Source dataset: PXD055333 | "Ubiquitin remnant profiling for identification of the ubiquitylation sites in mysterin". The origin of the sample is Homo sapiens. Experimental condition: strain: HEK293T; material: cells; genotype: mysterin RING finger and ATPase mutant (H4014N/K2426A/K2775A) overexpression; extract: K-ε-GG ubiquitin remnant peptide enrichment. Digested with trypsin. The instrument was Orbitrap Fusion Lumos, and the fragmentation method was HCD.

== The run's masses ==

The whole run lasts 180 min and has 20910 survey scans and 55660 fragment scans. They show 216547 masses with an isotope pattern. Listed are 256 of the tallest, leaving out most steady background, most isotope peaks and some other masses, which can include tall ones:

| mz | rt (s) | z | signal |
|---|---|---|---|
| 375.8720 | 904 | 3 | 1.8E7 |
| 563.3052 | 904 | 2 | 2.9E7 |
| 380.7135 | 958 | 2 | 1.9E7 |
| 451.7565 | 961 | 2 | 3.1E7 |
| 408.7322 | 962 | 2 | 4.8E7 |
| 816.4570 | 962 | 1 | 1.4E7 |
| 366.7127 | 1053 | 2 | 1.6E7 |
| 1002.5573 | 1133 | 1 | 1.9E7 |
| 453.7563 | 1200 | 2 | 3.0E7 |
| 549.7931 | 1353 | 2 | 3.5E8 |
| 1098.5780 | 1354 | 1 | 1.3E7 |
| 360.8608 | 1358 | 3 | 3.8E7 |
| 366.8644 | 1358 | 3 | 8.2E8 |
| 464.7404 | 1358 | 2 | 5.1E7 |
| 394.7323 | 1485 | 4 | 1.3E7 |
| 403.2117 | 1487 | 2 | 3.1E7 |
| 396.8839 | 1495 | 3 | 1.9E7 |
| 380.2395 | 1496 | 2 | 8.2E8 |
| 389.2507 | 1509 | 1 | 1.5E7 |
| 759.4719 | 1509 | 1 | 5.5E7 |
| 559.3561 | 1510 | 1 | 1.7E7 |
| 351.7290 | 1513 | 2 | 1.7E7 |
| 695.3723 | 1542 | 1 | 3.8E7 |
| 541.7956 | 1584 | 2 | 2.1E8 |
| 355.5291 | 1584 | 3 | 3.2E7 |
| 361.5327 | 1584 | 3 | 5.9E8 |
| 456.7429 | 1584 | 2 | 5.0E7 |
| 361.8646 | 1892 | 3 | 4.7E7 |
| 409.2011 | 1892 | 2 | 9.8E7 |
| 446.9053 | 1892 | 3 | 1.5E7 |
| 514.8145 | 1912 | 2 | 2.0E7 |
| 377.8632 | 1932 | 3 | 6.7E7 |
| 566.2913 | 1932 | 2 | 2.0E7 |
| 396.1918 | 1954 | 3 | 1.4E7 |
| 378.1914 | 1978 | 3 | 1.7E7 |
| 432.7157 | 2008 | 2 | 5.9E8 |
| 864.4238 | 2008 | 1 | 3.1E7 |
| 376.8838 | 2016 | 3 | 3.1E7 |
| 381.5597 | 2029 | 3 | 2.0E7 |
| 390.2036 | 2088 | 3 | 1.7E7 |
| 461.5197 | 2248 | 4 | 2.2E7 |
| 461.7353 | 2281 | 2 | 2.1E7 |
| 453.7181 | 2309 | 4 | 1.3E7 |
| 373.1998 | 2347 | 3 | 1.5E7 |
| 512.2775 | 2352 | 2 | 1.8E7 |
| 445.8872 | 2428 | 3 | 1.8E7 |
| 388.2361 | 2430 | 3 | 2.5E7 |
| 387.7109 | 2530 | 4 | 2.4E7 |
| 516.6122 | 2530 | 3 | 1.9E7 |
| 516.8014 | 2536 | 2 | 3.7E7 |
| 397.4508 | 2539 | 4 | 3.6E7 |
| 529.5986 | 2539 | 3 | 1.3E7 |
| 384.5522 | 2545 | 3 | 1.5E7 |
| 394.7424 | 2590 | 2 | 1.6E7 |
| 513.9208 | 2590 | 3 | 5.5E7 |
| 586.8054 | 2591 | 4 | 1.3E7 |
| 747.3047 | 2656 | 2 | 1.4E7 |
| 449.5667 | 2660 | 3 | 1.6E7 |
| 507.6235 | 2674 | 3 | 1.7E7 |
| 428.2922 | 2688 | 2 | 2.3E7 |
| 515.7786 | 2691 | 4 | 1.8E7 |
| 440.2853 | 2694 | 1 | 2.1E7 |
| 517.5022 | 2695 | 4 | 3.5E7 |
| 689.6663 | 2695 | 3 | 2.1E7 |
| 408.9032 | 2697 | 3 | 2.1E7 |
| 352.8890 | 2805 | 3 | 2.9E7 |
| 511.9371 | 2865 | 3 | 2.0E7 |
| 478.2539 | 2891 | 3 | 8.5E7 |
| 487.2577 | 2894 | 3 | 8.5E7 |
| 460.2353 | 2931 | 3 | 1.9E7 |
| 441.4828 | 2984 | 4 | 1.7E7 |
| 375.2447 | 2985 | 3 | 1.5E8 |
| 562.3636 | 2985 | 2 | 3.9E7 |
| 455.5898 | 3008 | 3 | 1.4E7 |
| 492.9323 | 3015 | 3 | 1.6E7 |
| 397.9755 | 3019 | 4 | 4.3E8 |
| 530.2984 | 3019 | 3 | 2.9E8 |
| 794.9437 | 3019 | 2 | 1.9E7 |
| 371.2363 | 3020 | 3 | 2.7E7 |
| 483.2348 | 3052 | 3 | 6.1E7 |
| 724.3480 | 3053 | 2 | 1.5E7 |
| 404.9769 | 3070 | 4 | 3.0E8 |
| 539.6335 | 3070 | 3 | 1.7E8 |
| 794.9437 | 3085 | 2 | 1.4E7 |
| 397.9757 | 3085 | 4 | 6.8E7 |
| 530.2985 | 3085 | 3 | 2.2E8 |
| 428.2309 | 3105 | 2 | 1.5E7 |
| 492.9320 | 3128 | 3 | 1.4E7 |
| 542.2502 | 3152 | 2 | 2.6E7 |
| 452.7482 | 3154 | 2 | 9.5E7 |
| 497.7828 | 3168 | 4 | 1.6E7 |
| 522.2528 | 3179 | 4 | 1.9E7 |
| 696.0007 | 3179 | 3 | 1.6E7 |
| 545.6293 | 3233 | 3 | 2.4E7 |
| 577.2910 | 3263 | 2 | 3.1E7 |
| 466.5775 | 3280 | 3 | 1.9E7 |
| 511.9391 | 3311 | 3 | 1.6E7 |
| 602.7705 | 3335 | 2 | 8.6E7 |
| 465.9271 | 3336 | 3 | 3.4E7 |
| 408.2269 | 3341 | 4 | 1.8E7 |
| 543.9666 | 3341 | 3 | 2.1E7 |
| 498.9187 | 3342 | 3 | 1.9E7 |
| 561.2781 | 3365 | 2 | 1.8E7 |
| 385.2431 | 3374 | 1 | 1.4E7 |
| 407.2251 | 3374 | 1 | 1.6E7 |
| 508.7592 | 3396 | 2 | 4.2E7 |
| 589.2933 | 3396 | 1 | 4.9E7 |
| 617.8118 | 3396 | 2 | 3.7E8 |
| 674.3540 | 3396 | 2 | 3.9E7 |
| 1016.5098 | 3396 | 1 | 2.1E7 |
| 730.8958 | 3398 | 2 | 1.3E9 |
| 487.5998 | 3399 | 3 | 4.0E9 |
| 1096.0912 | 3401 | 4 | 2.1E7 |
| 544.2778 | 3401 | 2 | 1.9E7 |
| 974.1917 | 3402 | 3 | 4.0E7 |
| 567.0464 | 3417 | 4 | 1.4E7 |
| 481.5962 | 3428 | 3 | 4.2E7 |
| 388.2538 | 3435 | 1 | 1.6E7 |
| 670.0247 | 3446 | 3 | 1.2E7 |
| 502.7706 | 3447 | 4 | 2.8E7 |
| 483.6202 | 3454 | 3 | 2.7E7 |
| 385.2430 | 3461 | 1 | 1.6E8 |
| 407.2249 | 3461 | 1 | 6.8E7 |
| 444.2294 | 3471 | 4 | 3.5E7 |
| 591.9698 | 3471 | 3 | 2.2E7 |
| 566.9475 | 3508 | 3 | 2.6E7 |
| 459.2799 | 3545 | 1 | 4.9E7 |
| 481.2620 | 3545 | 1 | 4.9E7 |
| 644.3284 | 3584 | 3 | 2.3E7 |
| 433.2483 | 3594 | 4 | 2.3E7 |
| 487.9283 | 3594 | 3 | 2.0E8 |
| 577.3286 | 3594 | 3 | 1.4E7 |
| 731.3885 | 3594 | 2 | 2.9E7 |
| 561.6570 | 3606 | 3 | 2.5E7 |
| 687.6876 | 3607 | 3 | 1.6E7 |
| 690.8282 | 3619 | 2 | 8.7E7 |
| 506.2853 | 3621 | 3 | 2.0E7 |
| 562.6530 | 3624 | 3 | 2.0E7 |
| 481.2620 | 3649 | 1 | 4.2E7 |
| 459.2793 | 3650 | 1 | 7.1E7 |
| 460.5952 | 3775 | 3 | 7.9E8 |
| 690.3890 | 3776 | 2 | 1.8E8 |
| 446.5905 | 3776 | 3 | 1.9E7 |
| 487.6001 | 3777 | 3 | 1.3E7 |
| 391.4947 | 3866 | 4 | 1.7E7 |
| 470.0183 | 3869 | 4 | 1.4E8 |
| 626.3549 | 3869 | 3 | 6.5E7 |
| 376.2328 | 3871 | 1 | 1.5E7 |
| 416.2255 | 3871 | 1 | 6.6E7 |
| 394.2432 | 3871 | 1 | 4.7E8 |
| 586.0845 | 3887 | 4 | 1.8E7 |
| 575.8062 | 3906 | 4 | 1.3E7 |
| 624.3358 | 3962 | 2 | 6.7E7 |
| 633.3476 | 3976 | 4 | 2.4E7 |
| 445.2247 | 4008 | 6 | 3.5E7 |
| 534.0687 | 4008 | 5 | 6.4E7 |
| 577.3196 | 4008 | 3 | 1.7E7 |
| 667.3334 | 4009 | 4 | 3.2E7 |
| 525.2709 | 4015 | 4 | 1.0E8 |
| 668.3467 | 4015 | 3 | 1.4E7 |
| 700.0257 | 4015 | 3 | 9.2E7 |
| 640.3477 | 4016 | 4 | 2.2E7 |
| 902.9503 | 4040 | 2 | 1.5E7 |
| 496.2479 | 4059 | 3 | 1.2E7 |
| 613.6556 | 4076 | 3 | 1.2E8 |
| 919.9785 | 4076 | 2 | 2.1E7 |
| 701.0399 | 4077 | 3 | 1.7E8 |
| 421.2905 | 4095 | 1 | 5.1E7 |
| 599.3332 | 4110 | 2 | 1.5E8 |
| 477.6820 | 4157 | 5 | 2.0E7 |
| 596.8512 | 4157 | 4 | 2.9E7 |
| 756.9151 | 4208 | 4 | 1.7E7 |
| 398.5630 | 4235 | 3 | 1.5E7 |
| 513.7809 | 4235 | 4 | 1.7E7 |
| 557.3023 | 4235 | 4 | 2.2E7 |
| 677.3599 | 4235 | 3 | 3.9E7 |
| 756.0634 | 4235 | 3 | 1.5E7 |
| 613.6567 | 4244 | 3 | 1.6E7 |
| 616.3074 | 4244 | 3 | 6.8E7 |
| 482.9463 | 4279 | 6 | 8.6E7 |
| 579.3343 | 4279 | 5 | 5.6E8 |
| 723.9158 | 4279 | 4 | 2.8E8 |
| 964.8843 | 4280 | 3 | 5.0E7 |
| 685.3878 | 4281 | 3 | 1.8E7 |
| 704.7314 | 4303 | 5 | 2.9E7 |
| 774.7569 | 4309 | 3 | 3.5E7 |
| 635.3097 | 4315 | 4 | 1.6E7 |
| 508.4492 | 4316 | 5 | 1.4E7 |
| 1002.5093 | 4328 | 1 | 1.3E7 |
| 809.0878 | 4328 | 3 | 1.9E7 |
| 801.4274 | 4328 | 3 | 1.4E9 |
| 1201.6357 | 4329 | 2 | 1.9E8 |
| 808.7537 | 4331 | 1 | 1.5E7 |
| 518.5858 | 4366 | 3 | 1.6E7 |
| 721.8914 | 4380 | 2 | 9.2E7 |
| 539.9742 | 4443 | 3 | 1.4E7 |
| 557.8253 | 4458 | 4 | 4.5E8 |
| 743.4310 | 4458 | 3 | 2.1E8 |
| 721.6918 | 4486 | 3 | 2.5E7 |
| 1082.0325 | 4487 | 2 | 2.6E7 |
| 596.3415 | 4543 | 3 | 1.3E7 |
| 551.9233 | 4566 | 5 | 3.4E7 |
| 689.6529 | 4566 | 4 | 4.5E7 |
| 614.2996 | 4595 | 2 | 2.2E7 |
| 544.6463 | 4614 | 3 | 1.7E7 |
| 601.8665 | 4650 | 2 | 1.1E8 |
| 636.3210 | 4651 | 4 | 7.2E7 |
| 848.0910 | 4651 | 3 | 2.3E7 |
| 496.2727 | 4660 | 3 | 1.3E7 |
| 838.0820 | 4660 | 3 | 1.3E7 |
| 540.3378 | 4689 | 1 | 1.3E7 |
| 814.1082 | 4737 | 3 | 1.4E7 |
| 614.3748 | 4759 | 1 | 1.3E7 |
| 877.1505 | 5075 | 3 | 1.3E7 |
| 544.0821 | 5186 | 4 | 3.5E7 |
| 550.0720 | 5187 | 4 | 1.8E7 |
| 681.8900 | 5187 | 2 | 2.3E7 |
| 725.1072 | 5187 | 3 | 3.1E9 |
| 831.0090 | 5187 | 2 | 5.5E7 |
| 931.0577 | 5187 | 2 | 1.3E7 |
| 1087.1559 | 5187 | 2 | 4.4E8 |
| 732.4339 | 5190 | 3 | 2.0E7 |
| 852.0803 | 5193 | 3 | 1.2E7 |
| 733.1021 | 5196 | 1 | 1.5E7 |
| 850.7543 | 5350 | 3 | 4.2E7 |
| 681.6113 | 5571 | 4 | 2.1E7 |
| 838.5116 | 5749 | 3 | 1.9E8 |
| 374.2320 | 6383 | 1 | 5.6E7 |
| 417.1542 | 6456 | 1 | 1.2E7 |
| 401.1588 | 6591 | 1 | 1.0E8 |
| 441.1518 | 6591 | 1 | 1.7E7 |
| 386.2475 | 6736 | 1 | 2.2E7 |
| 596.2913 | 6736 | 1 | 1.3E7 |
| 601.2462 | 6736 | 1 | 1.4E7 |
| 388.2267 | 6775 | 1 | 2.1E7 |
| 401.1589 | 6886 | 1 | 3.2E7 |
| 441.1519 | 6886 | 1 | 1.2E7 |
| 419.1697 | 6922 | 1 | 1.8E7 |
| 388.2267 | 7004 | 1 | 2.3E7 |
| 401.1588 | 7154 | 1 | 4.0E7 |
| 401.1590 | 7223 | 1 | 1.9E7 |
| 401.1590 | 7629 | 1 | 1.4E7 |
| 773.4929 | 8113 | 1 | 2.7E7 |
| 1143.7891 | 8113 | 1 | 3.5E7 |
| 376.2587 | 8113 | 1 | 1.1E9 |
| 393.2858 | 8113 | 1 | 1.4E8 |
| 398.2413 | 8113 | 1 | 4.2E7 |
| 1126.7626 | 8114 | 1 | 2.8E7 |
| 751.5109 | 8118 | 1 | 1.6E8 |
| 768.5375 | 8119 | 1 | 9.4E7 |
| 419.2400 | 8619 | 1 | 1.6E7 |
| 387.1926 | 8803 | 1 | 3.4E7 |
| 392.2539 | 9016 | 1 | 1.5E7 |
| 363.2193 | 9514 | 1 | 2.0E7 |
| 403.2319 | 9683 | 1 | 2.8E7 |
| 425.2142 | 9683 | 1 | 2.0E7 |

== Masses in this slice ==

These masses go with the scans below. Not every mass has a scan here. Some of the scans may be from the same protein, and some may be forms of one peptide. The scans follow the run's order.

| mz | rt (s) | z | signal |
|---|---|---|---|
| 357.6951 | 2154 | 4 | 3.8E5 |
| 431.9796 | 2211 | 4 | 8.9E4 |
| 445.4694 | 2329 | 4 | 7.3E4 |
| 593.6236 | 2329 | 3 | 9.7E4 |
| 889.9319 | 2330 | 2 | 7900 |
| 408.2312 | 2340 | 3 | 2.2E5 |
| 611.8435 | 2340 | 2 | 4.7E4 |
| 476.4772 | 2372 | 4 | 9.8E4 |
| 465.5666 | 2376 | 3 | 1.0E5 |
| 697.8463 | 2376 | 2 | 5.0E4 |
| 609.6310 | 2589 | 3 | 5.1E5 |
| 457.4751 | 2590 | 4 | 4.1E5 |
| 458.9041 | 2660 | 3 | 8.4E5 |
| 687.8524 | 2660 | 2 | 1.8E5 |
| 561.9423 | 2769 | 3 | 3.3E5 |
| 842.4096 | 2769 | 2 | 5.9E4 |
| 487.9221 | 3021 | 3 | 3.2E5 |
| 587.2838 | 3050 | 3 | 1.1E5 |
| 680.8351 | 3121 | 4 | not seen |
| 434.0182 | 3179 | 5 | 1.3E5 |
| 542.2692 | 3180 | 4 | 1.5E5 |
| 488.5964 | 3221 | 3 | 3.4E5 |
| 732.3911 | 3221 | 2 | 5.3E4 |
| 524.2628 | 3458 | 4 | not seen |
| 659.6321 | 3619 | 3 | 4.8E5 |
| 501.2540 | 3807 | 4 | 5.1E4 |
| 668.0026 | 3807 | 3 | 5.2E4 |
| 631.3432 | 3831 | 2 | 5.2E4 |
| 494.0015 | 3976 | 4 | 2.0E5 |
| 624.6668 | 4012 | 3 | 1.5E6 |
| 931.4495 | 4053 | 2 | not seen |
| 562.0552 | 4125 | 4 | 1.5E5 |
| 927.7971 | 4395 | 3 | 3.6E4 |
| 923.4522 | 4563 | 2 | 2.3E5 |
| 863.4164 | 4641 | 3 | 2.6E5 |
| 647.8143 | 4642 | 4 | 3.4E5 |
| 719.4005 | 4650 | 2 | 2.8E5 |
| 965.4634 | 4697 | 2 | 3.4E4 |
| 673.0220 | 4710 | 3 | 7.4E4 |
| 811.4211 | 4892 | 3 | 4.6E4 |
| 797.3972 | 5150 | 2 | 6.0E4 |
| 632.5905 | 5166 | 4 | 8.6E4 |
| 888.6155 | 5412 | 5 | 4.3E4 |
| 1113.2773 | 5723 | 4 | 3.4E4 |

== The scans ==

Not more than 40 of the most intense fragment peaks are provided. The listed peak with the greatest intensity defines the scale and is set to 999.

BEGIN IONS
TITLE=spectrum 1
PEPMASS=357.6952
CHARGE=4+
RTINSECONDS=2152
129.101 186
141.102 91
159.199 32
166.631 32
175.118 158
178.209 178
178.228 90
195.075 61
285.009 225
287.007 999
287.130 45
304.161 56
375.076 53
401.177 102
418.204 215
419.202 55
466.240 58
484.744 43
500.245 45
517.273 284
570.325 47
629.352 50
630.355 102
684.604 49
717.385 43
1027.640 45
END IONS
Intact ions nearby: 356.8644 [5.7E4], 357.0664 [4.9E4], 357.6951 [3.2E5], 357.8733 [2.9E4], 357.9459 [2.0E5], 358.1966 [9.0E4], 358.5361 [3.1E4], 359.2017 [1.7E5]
Possible peptides: {"NPKTDK[+114.0429]LVNER": "55%", "NPK[+114.0429]TDKLVNER": "45%"}
The site of the modification is ambiguous.
Peak assignments for the first candidate: 175.118 is y1 | 304.161 is y2 | 418.204 is y3 | 517.273 is y4 | 630.355 is y5 | 287.130 is y2-NH3 | 401.177 is y3-NH3 | 500.245 is y4-NH3 | 195.075 is b2-NH3 | 570.325 is internal DK[+114.0429]LV

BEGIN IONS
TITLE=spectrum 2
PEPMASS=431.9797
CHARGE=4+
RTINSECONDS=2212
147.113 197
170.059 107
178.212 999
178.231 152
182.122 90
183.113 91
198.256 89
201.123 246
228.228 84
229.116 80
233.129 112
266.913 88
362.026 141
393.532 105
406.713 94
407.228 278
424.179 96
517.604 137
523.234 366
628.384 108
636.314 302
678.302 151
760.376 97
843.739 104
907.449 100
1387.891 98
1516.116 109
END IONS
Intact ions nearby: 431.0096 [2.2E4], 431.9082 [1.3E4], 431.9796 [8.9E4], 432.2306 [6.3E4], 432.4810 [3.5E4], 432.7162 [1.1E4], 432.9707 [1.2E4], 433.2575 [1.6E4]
Possible peptides: {"VELHKNPEK[+114.0429]EPYK": "80%", "VELHK[+114.0429]NPEKEPYK": "5%"}
The site of the modification is ambiguous.
Peak assignments for the first candidate: 147.113 is y1 | 407.228 is y3 | 907.449 is y6 | 229.116 is b2 | 201.123 is a2

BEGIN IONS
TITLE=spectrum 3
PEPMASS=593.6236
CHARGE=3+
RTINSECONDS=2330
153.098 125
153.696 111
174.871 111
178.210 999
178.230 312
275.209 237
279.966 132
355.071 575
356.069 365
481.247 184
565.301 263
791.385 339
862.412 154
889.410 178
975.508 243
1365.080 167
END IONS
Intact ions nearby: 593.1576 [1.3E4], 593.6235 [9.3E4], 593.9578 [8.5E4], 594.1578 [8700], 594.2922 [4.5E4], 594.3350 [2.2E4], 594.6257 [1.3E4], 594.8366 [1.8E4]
Possible peptides: {"DK[+114.0429]YEPAAVSEQGDKK": "90%"}
Peak assignments: 275.209 is y2 | 791.385 is y7 | 481.247 is y9^2+ | 565.301 is y11^2+ | 889.410 is b7

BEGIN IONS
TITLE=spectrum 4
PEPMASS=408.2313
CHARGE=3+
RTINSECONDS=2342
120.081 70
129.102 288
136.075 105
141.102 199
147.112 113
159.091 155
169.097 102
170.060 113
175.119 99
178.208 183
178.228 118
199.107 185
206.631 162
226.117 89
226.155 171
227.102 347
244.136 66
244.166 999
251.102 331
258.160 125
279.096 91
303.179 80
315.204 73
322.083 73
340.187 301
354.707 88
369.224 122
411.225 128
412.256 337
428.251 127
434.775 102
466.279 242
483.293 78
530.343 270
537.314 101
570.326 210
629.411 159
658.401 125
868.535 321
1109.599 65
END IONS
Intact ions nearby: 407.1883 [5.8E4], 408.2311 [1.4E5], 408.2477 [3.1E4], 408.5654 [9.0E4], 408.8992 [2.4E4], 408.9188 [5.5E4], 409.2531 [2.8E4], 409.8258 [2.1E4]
Possible peptides: {"PELAK[+114.0429]SAPAPK": "99%"}
Peak assignments: 147.112 is y1 | 244.166 is y2 | 315.204 is y3 | 412.256 is y4 | 206.631 is y4^2+ | 483.293 is y5 | 570.326 is y6 | 227.102 is b2 | 340.187 is b3 | 411.225 is b4 | 129.102 is y1-H2O | 226.155 is y2-H2O | 199.107 is a2 | 141.102 is internal AP-CO | 169.097 is internal AP

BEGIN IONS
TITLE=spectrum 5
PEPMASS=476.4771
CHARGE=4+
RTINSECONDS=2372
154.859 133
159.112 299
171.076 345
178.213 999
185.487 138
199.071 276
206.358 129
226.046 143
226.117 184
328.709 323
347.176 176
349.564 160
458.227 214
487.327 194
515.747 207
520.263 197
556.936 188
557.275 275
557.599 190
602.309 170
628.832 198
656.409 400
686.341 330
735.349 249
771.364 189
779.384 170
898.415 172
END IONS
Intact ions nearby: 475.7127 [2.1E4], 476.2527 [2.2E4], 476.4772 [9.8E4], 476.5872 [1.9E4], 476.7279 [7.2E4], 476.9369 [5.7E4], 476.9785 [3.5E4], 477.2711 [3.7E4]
Possible peptides: {"ESESVDK[+114.0429]VMDQKEHK": "70%", "ESESVDKVMDQK[+114.0429]EHK": "15%"}
The site of the modification is ambiguous.
Peak assignments for the first candidate: 458.227 is y7^2+ | 628.832 is y9^2+ | 686.341 is y10^2+ | 779.384 is y12^2+ | 898.415 is y7-NH3 | 199.071 is b2-H2O

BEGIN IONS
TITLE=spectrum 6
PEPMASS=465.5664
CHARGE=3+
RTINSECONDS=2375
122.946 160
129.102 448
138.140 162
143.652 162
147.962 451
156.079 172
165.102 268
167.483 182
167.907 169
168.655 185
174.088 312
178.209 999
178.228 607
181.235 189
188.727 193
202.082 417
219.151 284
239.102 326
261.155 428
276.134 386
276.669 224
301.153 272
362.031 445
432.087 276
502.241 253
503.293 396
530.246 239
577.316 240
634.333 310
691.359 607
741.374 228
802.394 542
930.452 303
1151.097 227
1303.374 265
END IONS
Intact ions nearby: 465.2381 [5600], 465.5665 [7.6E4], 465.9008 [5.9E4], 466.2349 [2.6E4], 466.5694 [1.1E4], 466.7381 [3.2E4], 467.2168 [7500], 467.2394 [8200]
Possible peptides: {"NSVFQQGMK[+114.0429]NK": "99%"}
Peak assignments: 261.155 is y2 | 503.293 is y3 | 634.333 is y4 | 691.359 is y5 | 202.082 is b2 | 301.153 is b3 | 129.102 is y1-H2O | 802.394 is y6-NH3 | 930.452 is y7-NH3 | 174.088 is a2

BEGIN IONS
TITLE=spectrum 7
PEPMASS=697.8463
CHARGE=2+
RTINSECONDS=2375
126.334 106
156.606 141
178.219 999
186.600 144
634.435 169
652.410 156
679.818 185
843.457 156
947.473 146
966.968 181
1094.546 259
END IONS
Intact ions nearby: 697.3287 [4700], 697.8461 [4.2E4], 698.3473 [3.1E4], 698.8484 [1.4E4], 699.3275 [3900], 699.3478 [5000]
Possible peptides: {"NSVFQQGMK[+114.0429]NK": "50%", "NSVFQQGMKNK[+114.0429]": "10%"}
The site of the modification is ambiguous.
Peak assignments for the first candidate: 947.473 is y7 | 1094.546 is y8

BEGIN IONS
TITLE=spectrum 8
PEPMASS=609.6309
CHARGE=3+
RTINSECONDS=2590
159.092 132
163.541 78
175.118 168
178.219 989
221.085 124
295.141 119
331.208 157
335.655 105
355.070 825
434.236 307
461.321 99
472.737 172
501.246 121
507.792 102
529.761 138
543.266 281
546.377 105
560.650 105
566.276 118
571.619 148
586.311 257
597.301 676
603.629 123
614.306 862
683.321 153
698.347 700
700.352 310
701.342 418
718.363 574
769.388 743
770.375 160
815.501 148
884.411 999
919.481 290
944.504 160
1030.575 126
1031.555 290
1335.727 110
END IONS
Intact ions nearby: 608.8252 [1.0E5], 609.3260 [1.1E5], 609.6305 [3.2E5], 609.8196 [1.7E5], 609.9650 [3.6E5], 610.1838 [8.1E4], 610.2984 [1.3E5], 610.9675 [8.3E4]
Possible peptides: {"REAWASK[+114.0429]DATYTSAR": "99%"}
Peak assignments: 175.118 is y1 | 434.236 is y4 | 597.301 is y5 | 698.347 is y6 | 769.388 is y7 | 884.411 is y8 | 543.266 is b4 | 614.306 is b5 | 701.342 is b6 | 529.761 is b8^2+ | 683.321 is b6-H2O | 586.311 is a5 | 603.629 is precursor-H2O^3+ | 159.092 is imm W

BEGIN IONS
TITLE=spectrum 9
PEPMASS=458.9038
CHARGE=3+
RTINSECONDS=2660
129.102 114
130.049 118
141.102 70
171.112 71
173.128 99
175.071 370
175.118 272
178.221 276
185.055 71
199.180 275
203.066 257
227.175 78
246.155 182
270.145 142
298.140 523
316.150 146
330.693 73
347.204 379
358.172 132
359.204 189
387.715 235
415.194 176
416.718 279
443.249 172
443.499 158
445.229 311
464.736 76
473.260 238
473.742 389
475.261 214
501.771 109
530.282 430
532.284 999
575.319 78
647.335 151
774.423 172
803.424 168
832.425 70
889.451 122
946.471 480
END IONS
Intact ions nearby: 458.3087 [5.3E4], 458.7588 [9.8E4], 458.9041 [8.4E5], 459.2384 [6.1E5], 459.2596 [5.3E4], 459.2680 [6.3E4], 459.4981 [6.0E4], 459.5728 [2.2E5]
Possible peptides: {"DSLLGDK[+114.0429]GQTAR": "99%"}
Peak assignments: 175.118 is y1 | 246.155 is y2 | 347.204 is y3 | 475.261 is y4 | 532.284 is y5 | 774.423 is y6 | 387.715 is y6^2+ | 889.451 is y7 | 445.229 is y7^2+ | 946.471 is y8 | 473.742 is y8^2+ | 530.282 is y9^2+ | 203.066 is b2 | 316.150 is b3 | 464.736 is y8-H2O^2+ | 185.055 is b2-H2O | 298.140 is b3-H2O | 175.071 is a2 | 171.112 is internal LG | 199.180 is internal LL-CO | 227.175 is internal LL | 358.172 is internal DK[+114.0429] | 415.194 is internal GDK[+114.0429]

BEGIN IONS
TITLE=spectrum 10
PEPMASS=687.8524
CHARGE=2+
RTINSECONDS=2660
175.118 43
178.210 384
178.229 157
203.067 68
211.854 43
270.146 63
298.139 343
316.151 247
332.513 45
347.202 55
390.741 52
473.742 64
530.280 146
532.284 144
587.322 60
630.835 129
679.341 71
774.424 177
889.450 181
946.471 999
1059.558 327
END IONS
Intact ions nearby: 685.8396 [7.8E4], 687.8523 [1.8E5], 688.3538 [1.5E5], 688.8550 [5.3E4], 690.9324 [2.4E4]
Same neutral mass as scan 9, in a different charge state and at about the same time. The peaks in common include scan 9's y1, y3, y5, y6, y7, y8, y8^2+ and y9^2+.
Possible peptides: {"DSLLGDK[+114.0429]GQTAR": "99%"}
Peak assignments: 175.118 is y1 | 347.202 is y3 | 532.284 is y5 | 774.424 is y6 | 889.450 is y7 | 946.471 is y8 | 473.742 is y8^2+ | 1059.558 is y9 | 530.280 is y9^2+ | 203.067 is b2 | 316.151 is b3 | 298.139 is b3-H2O | 679.341 is precursor-NH3^2+

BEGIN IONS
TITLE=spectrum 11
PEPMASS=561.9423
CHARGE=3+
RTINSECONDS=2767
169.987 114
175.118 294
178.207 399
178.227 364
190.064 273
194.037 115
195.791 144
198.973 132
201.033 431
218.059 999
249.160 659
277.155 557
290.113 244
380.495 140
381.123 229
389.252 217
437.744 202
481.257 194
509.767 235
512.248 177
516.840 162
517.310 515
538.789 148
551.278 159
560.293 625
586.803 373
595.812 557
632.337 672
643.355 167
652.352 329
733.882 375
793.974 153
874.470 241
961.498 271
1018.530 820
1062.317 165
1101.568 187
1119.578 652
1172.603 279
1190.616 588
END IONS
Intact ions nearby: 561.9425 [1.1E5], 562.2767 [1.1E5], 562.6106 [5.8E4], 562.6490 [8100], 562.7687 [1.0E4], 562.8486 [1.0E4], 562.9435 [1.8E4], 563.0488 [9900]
Possible peptides: {"GC[+57.0215]YLATGSK[+114.0429]DQTIR": "99%"}
Peak assignments: 175.118 is y1 | 389.252 is y3 | 517.310 is y4 | 632.337 is y5 | 874.470 is y6 | 437.744 is y6^2+ | 961.498 is y7 | 481.257 is y7^2+ | 1018.530 is y8 | 509.767 is y8^2+ | 1119.578 is y9 | 560.293 is y9^2+ | 1190.616 is y10 | 595.812 is y10^2+ | 652.352 is y11^2+ | 733.882 is y12^2+ | 218.059 is b2 | 381.123 is b3 | 1101.568 is y9-H2O | 1172.603 is y10-H2O | 586.803 is y10-H2O^2+ | 643.355 is y11-H2O^2+ | 190.064 is a2 | 249.160 is internal YL-CO | 277.155 is internal YL

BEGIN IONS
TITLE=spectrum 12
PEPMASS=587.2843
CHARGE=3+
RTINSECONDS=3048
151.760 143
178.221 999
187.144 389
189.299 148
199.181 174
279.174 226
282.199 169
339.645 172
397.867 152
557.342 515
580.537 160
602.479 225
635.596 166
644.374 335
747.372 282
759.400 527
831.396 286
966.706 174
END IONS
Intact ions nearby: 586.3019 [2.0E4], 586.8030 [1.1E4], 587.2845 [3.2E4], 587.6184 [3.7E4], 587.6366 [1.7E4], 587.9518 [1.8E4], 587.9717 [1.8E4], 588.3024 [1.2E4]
Possible peptides: {"NNESQWK[+114.0429]DSPLATR": "60%"}
Peak assignments: 557.342 is y5 | 279.174 is y5^2+ | 644.374 is y6 | 759.400 is y7

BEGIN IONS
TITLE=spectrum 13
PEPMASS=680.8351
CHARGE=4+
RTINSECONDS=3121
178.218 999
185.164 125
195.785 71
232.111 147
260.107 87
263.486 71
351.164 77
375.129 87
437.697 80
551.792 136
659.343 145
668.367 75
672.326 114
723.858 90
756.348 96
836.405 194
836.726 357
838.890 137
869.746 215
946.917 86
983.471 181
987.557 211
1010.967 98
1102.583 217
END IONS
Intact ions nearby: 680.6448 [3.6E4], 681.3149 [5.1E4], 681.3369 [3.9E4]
Possible peptides: {"IVK[+114.0429]MNKSEDDESGAGELTREELR": "75%", "IVKMNK[+114.0429]SEDDESGAGELTREELR": "15%"}
The site of the modification is ambiguous.
Peak assignments for the first candidate: 1102.583 is y9 | 551.792 is y9^2+ | 659.343 is y12^2+ | 723.858 is y13^2+ | 838.890 is y15^2+ | 946.917 is y17^2+ | 1010.967 is y18^2+ | 836.726 is y21^3+ | 869.746 is y22^3+ | 185.164 is a2

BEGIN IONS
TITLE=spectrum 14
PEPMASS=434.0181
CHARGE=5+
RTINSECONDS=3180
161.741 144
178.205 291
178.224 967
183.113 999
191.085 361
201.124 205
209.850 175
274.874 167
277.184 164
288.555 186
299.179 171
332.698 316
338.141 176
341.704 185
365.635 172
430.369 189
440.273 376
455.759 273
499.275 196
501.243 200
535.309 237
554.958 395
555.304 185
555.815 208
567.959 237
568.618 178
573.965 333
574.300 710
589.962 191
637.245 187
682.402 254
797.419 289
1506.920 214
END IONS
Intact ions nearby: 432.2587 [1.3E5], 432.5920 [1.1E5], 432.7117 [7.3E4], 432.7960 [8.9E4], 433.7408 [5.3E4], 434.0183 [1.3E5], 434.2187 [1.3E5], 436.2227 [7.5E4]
Possible peptides: {"EVSMDDHK[+114.0429]LSLDELHRK": "99%"}
Peak assignments: 440.273 is y3 | 277.184 is y4^2+ | 682.402 is y5 | 341.704 is y5^2+ | 797.419 is y6 | 455.759 is y7^2+ | 499.275 is y8^2+ | 555.815 is y9^2+ | 573.965 is y13^3+ | 332.698 is y5-H2O^2+ | 201.124 is a2

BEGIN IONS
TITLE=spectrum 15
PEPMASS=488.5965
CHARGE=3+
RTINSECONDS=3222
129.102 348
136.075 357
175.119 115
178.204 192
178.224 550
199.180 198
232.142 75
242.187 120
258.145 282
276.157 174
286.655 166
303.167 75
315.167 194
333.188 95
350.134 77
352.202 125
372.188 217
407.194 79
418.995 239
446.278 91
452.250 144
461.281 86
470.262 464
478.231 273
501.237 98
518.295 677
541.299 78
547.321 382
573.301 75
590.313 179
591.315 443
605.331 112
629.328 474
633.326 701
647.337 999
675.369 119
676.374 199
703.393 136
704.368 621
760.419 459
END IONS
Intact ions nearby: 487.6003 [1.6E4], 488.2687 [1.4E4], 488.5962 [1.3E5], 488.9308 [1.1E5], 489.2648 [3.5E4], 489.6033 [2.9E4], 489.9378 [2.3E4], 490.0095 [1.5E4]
Possible peptides: {"[+42.0106]-ALKDYALEK[+114.0429]EK": "98%"}
Peak assignments: 276.157 is y2 | 518.295 is y3 | 647.337 is y4 | 760.419 is y5 | 470.262 is b4 | 633.326 is b5 | 704.368 is b6 | 129.102 is y1-H2O | 258.145 is y2-H2O | 629.328 is y4-H2O | 315.167 is y4-H2O^2+ | 452.250 is b4-H2O | 605.331 is a5 | 242.187 is internal LK | 350.134 is internal DYA | 372.188 is internal EK[+114.0429] | 407.194 is internal KDY | 478.231 is internal KDYA | 136.075 is imm Y

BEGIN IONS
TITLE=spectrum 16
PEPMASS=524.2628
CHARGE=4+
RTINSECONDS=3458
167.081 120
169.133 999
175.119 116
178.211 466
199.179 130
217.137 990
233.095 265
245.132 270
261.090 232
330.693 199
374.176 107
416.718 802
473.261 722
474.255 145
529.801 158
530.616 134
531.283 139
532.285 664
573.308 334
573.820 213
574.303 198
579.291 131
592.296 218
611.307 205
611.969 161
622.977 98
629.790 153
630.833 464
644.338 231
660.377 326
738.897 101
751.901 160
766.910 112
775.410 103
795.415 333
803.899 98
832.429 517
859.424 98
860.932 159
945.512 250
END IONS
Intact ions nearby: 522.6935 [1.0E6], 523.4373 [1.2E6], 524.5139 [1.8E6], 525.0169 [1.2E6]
Possible peptides: {"LMEMSK[+114.0429]DSLLGDKGQTAR": "99%"}
Peak assignments: 175.119 is y1 | 532.285 is y5 | 660.377 is y6 | 330.693 is y6^2+ | 775.410 is y7 | 832.429 is y8 | 416.718 is y8^2+ | 945.512 is y9 | 473.261 is y9^2+ | 529.801 is y10^2+ | 630.833 is y12^2+ | 751.901 is y13^2+ | 795.415 is y14^2+ | 530.616 is y14^3+ | 860.932 is y15^2+ | 574.303 is y15^3+ | 245.132 is b2 | 374.176 is b3 | 217.137 is a2 | 233.095 is internal ME-CO | 261.090 is internal ME

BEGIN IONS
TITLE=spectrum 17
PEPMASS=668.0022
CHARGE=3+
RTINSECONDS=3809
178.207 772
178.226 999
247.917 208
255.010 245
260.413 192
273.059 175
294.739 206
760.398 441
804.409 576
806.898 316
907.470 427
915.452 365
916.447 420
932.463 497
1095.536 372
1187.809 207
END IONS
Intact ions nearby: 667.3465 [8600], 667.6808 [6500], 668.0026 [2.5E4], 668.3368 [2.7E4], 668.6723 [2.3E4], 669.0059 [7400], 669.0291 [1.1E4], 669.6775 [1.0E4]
Possible peptides: {"K[+114.0429]FLQEFYQDDELGKK": "90%"}
Peak assignments: 804.409 is y7 | 932.463 is y8 | 1095.536 is y9 | 806.898 is y13^2+ | 760.398 is b5 | 907.470 is b6 | 915.452 is y8-NH3 | 916.447 is y8-NH3 M+1

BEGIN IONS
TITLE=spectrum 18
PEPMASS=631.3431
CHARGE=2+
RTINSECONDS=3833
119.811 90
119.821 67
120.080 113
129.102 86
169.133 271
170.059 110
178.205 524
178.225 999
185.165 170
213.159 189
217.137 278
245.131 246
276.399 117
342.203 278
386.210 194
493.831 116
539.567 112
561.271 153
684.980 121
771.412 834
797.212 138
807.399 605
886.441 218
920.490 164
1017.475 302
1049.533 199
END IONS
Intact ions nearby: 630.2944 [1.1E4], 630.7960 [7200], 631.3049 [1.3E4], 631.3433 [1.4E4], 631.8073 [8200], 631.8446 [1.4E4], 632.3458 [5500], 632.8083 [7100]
Possible peptides: {"IVEIPFNSTNK": "90%"}
Peak assignments: 807.399 is y7 | 920.490 is y8 | 1049.533 is y9 | 213.159 is b2 | 342.203 is b3 | 129.102 is y1-H2O | 185.165 is a2 | 120.080 is imm F

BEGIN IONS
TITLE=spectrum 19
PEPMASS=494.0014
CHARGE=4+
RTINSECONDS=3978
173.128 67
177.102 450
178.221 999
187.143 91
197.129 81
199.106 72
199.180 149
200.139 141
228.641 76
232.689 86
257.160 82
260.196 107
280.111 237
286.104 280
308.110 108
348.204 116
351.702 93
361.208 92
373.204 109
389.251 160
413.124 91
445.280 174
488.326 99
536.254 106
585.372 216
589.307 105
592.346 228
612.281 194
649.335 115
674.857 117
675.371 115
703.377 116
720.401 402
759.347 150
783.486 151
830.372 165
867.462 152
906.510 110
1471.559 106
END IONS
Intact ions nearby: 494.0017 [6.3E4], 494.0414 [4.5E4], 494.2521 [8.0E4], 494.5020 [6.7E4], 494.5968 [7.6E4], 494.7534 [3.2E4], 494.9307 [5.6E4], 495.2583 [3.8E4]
Possible peptides: {"GFC[+57.0215]FITFKEEEPVK[+114.0429]K": "80%", "GFC[+57.0215]FITFKEEEPVKK[+114.0429]": "5%"}
The site of the modification is ambiguous.
Peak assignments for the first candidate: 389.251 is y2 | 488.326 is y3 | 585.372 is y4 | 674.857 is y10^2+ | 177.102 is a2

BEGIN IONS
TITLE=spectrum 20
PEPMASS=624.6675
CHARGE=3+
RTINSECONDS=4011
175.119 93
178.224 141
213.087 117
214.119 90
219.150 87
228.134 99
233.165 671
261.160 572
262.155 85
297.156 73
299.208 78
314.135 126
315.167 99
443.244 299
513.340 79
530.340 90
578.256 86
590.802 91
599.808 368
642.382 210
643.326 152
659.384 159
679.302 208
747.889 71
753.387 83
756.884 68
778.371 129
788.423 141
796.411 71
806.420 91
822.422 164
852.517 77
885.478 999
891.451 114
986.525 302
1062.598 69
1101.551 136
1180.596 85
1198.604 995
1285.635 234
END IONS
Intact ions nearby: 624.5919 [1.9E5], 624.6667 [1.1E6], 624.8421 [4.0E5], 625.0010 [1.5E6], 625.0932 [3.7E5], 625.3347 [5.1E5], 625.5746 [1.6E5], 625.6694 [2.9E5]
Possible peptides: {"IFVGGLSPDTPEEK[+114.0429]IR": "99%"}
Peak assignments: 175.119 is y1 | 530.340 is y3 | 659.384 is y4 | 788.423 is y5 | 885.478 is y6 | 443.244 is y6^2+ | 986.525 is y7 | 1101.551 is y8 | 1198.604 is y9 | 599.808 is y9^2+ | 1285.635 is y10 | 643.326 is y10^2+ | 756.884 is y13^2+ | 806.420 is y14^2+ | 261.160 is b2 | 1180.596 is y9-H2O | 590.802 is y9-H2O^2+ | 233.165 is a2 | 213.087 is internal PD | 214.119 is internal VGG | 228.134 is internal GGL | 314.135 is internal PDT | 315.167 is internal GGLS

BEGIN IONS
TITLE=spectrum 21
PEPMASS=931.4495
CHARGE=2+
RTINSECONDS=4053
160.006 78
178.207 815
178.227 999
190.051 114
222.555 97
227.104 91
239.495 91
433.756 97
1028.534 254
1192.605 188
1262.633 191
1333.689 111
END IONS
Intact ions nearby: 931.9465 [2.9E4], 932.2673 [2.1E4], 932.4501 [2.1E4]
Possible peptides: {"[+42.0106]-M[+15.9949]EPLAAYPLK[+114.0429]C[+57.0215]SGPR": "90%"}
Peak assignments: 1028.534 is y8 | 1262.633 is y10 | 1333.689 is y11 | 190.051 is b1

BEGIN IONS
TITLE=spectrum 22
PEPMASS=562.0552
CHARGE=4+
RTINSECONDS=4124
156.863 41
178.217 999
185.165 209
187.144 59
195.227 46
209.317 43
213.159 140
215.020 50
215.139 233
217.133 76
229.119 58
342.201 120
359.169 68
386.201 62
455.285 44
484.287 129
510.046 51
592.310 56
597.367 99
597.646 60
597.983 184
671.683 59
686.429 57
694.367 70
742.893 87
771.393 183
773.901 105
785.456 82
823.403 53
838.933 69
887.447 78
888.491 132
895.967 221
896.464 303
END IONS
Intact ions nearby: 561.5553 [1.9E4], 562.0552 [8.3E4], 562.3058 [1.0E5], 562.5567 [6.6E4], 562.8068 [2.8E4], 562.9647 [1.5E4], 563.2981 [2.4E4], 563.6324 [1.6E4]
Possible peptides: {"IVEIPFNSTNK[+114.0429]YQLSIHK": "90%"}
Peak assignments: 484.287 is y4 | 597.367 is y5 | 888.491 is y7 | 773.901 is y12^2+ | 895.967 is y14^2+ | 597.646 is y14^3+ | 213.159 is b2 | 342.201 is b3 | 455.285 is b4 | 887.447 is y14-NH3^2+ | 185.165 is a2 | 359.169 is internal PFN | 896.464 is y14^2+ M+1

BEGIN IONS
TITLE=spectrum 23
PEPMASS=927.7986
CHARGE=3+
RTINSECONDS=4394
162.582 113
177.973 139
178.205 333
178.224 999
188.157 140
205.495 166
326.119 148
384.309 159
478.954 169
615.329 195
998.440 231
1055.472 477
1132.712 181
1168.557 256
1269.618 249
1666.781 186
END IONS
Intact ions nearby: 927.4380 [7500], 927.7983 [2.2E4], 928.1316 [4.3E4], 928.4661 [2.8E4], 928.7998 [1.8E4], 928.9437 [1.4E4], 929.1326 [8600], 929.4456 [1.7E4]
Possible peptides: {"KNC[+57.0215]LVK[+114.0429]NLEAVETLGSTSTIC[+57.0215]SDK": "55%"}
Peak assignments: 998.440 is y9 | 1055.472 is y10 | 1168.557 is y11 | 1269.618 is y12 | 615.329 is b5

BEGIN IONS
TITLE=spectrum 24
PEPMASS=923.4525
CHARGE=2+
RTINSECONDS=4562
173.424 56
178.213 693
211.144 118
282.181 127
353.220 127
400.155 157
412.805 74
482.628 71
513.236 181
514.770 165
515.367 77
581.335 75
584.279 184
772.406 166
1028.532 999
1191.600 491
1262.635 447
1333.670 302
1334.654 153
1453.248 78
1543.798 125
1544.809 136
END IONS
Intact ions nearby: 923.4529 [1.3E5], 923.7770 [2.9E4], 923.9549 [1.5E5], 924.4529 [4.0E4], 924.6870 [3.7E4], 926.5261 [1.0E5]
Possible peptides: {"[+42.0106]-MEPLAAYPLK[+114.0429]C[+57.0215]SGPR": "99%"}
Peak assignments: 514.770 is y8^2+ | 1191.600 is y9 | 1262.635 is y10 | 1333.670 is y11 | 1543.798 is y13 | 772.406 is y13^2+ | 400.155 is b3 | 513.236 is b4 | 584.279 is b5 | 211.144 is internal PL | 282.181 is internal PLA | 353.220 is internal PLAA | 1544.809 is y13 M+1

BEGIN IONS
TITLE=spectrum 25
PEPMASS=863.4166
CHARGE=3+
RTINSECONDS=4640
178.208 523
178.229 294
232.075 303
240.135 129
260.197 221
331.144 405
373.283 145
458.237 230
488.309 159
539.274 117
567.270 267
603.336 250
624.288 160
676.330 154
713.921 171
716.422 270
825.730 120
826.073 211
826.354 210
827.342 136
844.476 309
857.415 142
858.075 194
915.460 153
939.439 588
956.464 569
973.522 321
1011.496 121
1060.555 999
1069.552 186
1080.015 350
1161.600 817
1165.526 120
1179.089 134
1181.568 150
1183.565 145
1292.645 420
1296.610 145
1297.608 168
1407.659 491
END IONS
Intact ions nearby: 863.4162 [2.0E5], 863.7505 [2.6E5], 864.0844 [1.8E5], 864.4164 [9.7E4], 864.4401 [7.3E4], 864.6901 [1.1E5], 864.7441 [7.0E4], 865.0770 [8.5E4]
Possible peptides: {"AC[+57.0215]VVHGSDLK[+114.0429]DMTSEQLDDILK": "99%"}
Peak assignments: 260.197 is y2 | 373.283 is y3 | 488.309 is y4 | 603.336 is y5 | 716.422 is y6 | 844.476 is y7 | 973.522 is y8 | 1060.555 is y9 | 1161.600 is y10 | 1292.645 is y11 | 1407.659 is y12 | 1011.496 is y17^2+ | 1080.015 is y18^2+ | 1179.089 is y20^2+ | 232.075 is b2 | 331.144 is b3 | 567.270 is b5 | 624.288 is b6 | 826.354 is b8 | 939.439 is b9 | 1181.568 is b10 | 1296.610 is b11 | 539.274 is a5 | 857.415 is precursor-H2O^3+ | 1297.608 is b11 M+1

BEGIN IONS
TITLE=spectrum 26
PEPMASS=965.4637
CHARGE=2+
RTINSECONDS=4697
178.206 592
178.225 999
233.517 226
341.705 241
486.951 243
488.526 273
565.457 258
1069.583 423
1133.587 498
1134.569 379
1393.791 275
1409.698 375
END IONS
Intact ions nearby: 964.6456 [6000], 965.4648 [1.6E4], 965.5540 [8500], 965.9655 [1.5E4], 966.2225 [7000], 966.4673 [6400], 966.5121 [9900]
Possible peptides: {"[-17.0265]-QPPSQFEPLDM[+15.9949]K[+114.0429]LMR": "35%", "[-17.0265]-QPPSQFEPLDMK[+114.0429]LM[+15.9949]R": "20%"}
The site of the modification is ambiguous.
Peak assignments for the first candidate: 1133.587 is y8 | 1409.698 is y10 | 1069.583 is y8-CH4SO

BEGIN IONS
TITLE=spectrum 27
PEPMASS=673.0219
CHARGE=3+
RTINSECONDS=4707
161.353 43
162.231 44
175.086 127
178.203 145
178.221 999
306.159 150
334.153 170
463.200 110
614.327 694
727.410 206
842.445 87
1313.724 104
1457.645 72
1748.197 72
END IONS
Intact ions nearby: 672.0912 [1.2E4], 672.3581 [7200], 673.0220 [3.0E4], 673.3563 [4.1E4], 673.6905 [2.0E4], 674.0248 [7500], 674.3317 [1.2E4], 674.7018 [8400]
Possible peptides: {"FWEIQGSSLK[+114.0429]IPNVER": "90%"}
Peak assignments: 614.327 is y5 | 727.410 is y6 | 1313.724 is y11 | 842.445 is y14^2+ | 334.153 is b2 | 463.200 is b3 | 306.159 is a2

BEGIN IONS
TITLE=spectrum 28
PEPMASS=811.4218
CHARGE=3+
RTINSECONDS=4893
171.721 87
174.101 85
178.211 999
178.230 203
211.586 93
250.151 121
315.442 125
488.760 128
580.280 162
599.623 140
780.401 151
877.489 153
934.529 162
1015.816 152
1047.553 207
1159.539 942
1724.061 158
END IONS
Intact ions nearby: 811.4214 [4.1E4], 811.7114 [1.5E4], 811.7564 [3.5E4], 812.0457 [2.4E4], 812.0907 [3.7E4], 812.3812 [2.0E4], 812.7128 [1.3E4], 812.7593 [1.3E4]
Possible peptides: {"TK[+114.0429]VSSYPVALIPGQFQEYYK": "60%"}
Peak assignments: 1159.539 is y9 | 580.280 is y9^2+ | 780.401 is b6 | 488.760 is b8^2+ | 1047.553 is b9

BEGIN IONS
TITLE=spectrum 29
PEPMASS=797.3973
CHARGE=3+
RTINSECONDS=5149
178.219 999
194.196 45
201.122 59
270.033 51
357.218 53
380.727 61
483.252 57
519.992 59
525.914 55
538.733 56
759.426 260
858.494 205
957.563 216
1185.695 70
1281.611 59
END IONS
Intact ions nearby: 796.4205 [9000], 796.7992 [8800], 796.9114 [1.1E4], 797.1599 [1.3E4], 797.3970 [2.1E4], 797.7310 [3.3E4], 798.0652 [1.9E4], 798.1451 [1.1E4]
Possible peptides: {"N[+0.9840]GEK[+114.0429]M[+15.9949]SINAEEVVVGDLVEVK": "75%", "NGEK[+114.0429]M[+15.9949]SIN[+0.9840]AEEVVVGDLVEVK": "15%"}
Peak assignments for the first candidate: 759.426 is y7 | 858.494 is y8 | 957.563 is y9 | 538.733 is b9^2+ | 357.218 is y3-H2O

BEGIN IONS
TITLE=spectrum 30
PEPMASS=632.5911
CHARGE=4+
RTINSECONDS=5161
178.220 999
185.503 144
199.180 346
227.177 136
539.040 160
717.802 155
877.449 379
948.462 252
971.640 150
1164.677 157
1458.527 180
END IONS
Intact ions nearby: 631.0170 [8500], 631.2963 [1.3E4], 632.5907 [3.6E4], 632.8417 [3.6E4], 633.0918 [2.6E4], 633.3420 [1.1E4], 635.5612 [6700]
Possible peptides: {"IITADPK[+114.0429]KELENLATSLEHYK": "30%", "IITADPKK[+114.0429]ELENLATSLEHYK": "30%"}
The site of the modification is ambiguous.
Peak assignments for the first candidate: 877.449 is y7 | 948.462 is y8 | 227.177 is b2 | 199.180 is a2

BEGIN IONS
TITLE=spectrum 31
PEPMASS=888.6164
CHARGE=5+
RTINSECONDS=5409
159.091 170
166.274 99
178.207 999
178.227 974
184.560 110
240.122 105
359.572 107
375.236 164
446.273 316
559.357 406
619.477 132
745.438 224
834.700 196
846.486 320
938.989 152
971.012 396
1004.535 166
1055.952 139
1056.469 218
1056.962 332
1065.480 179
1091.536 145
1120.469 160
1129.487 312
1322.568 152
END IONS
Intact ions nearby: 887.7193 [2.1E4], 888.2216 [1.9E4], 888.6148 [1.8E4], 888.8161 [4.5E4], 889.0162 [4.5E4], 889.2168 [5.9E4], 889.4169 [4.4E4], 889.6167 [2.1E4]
Possible peptides: {"MTVAHMWFDNQIHEADTTENQSGVSFDK[+114.0429]TSATWLALSR": "60%"}
Peak assignments: 375.236 is y3 | 446.273 is y4 | 559.357 is y5 | 745.438 is y6 | 846.486 is y7 | 1129.487 is b19^2+ | 1322.568 is b23^2+ | 159.091 is imm W

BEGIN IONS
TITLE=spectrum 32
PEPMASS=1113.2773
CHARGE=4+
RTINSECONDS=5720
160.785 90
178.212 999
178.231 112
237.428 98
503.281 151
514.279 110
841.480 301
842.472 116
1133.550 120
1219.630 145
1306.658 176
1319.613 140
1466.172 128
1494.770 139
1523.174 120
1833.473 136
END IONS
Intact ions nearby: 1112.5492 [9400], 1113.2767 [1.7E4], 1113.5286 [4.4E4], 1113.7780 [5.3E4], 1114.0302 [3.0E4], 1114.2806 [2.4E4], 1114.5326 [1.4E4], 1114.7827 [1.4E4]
Possible peptides: {"TNPK[+114.0429]GTISVGVDATDLFDRYDEEYEDVSGSSFPQIEINK": "60%"}
Peak assignments: 503.281 is y4 | 841.480 is y7 | 1219.630 is y11 | 1306.658 is y12 | 1319.613 is b23^2+ | 1523.174 is b26^2+

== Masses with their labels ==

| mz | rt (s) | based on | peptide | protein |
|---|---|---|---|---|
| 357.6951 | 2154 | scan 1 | NPKTDK[+114.0429]LVNER (site uncertain) | ATP1A1 |
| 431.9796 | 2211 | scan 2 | VELHKNPEK[+114.0429]EPYK (site uncertain) | KIFBP |
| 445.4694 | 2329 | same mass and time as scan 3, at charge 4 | DK[+114.0429]YEPAAVSEQGDKK | ATP1A1 |
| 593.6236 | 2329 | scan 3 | DK[+114.0429]YEPAAVSEQGDKK | ATP1A1 |
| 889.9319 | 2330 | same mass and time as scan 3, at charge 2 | DK[+114.0429]YEPAAVSEQGDKK | ATP1A1 |
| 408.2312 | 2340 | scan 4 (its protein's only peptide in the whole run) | PELAK[+114.0429]SAPAPK | H2BC13 (rests on one peptide) |
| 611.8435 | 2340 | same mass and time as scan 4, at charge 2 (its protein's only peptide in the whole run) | PELAK[+114.0429]SAPAPK | H2BC13 (rests on one peptide) |
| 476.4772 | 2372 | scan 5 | ESESVDK[+114.0429]VMDQKEHK (site uncertain) | HNRNPD |
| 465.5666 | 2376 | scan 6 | NSVFQQGMK[+114.0429]NK | ATP1A1 (or a close relative) |
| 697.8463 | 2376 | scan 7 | NSVFQQGMK[+114.0429]NK (uncertain) | ATP1A1 (or a close relative), if the peptide is right |
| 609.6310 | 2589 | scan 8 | REAWASK[+114.0429]DATYTSAR | MCM7 |
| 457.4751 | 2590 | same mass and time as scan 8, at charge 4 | REAWASK[+114.0429]DATYTSAR | MCM7 |
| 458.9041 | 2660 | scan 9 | DSLLGDK[+114.0429]GQTAR | MCM7 |
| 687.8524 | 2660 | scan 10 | DSLLGDK[+114.0429]GQTAR | MCM7 |
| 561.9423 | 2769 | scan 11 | GC[+57.0215]YLATGSK[+114.0429]DQTIR | GEMIN5 |
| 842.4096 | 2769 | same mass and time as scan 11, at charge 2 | GC[+57.0215]YLATGSK[+114.0429]DQTIR | GEMIN5 |
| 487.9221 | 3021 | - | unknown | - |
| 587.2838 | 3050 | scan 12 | NNESQWK[+114.0429]DSPLATR (uncertain) | UBE4B, if the peptide is right |
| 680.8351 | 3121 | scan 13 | IVK[+114.0429]MNKSEDDESGAGELTREELR (site uncertain) | MCM7 |
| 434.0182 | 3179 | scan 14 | EVSMDDHK[+114.0429]LSLDELHRK | ATP1A1 |
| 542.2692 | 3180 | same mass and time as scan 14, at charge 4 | EVSMDDHK[+114.0429]LSLDELHRK | ATP1A1 |
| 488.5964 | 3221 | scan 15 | [+42.0106]-ALKDYALEK[+114.0429]EK | MCM7 |
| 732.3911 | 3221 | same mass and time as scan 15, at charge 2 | [+42.0106]-ALKDYALEK[+114.0429]EK | MCM7 |
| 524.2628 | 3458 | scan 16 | LMEMSK[+114.0429]DSLLGDKGQTAR | MCM7 |
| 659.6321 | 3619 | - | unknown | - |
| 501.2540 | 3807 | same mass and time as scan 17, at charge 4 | K[+114.0429]FLQEFYQDDELGKK | MCM7 |
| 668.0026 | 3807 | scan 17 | K[+114.0429]FLQEFYQDDELGKK | MCM7 |
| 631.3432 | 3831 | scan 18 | IVEIPFNSTNK | ATP1A1 |
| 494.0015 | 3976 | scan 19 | GFC[+57.0215]FITFKEEEPVK[+114.0429]K (site uncertain) | HNRNPD |
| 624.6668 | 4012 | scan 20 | IFVGGLSPDTPEEK[+114.0429]IR | HNRNPD |
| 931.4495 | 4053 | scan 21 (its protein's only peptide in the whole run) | [+42.0106]-M[+15.9949]EPLAAYPLK[+114.0429]C[+57.0215]SGPR | GPX8 (rests on one peptide) |
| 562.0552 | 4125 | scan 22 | IVEIPFNSTNK[+114.0429]YQLSIHK | ATP1A1 |
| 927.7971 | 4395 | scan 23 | KNC[+57.0215]LVK[+114.0429]NLEAVETLGSTSTIC[+57.0215]SDK (uncertain) | ATP1A1 (or a close relative), if the peptide is right |
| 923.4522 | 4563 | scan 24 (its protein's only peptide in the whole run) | [+42.0106]-MEPLAAYPLK[+114.0429]C[+57.0215]SGPR | GPX8 (rests on one peptide) |
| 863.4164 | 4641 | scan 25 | AC[+57.0215]VVHGSDLK[+114.0429]DMTSEQLDDILK | ATP1A1 |
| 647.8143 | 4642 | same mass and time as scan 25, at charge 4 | AC[+57.0215]VVHGSDLK[+114.0429]DMTSEQLDDILK | ATP1A1 |
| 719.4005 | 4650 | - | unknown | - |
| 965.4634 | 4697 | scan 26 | [-17.0265]-QPPSQFEPLDM[+15.9949]K[+114.0429]LMR (only a guess) | MCM7, if the peptide is right |
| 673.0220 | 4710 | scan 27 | FWEIQGSSLK[+114.0429]IPNVER | KDM5C (or a close relative) |
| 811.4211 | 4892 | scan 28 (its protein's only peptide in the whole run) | TK[+114.0429]VSSYPVALIPGQFQEYYK (uncertain) | PHF10, if the peptide is right (rests on one peptide) |
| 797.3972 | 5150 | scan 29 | N[+0.9840]GEK[+114.0429]M[+15.9949]SINAEEVVVGDLVEVK (uncertain) | ATP1A1 |
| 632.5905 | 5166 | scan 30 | IITADPK[+114.0429]KELENLATSLEHYK (only a guess) | KIFBP, if the peptide is right |
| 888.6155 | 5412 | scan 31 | MTVAHMWFDNQIHEADTTENQSGVSFDK[+114.0429]TSATWLALSR (uncertain) | ATP1A1, if the peptide is right |
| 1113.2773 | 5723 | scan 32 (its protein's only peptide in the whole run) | TNPK[+114.0429]GTISVGVDATDLFDRYDEEYEDVSGSSFPQIEINK (uncertain) | DNAJC11, if the peptide is right (rests on one peptide) |

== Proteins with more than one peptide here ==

- Scans 1, 3, 6, 14, 18, 22, 25 and 29: 8 peptides of Sodium/potassium-transporting ATPase subunit alpha-1 (ATP1A1, P05023). These scans cover residues 8-22, 38-54, 174-194, 477-494, 662-683, 838-848 and 942-952 of its 1023 residues. 1 of the peptides could also come from a close relative. Scans 7, 23 and 31 may belong here too.
- Scans 5, 19 and 20: 3 peptides of Heterogeneous nuclear ribonucleoprotein D0 (HNRNPD, Q14103). These scans cover residues 147-161, 184-199 and 224-238 of its 355 residues.
- Scans 8, 9, 10, 13, 15, 16 and 17: 6 peptides of DNA replication licensing factor MCM7 (MCM7, P33993). These scans cover residues 2-12, 15-29, 303-325, 590-604 and 636-653 of its 719 residues. Scan 26 may belong here too.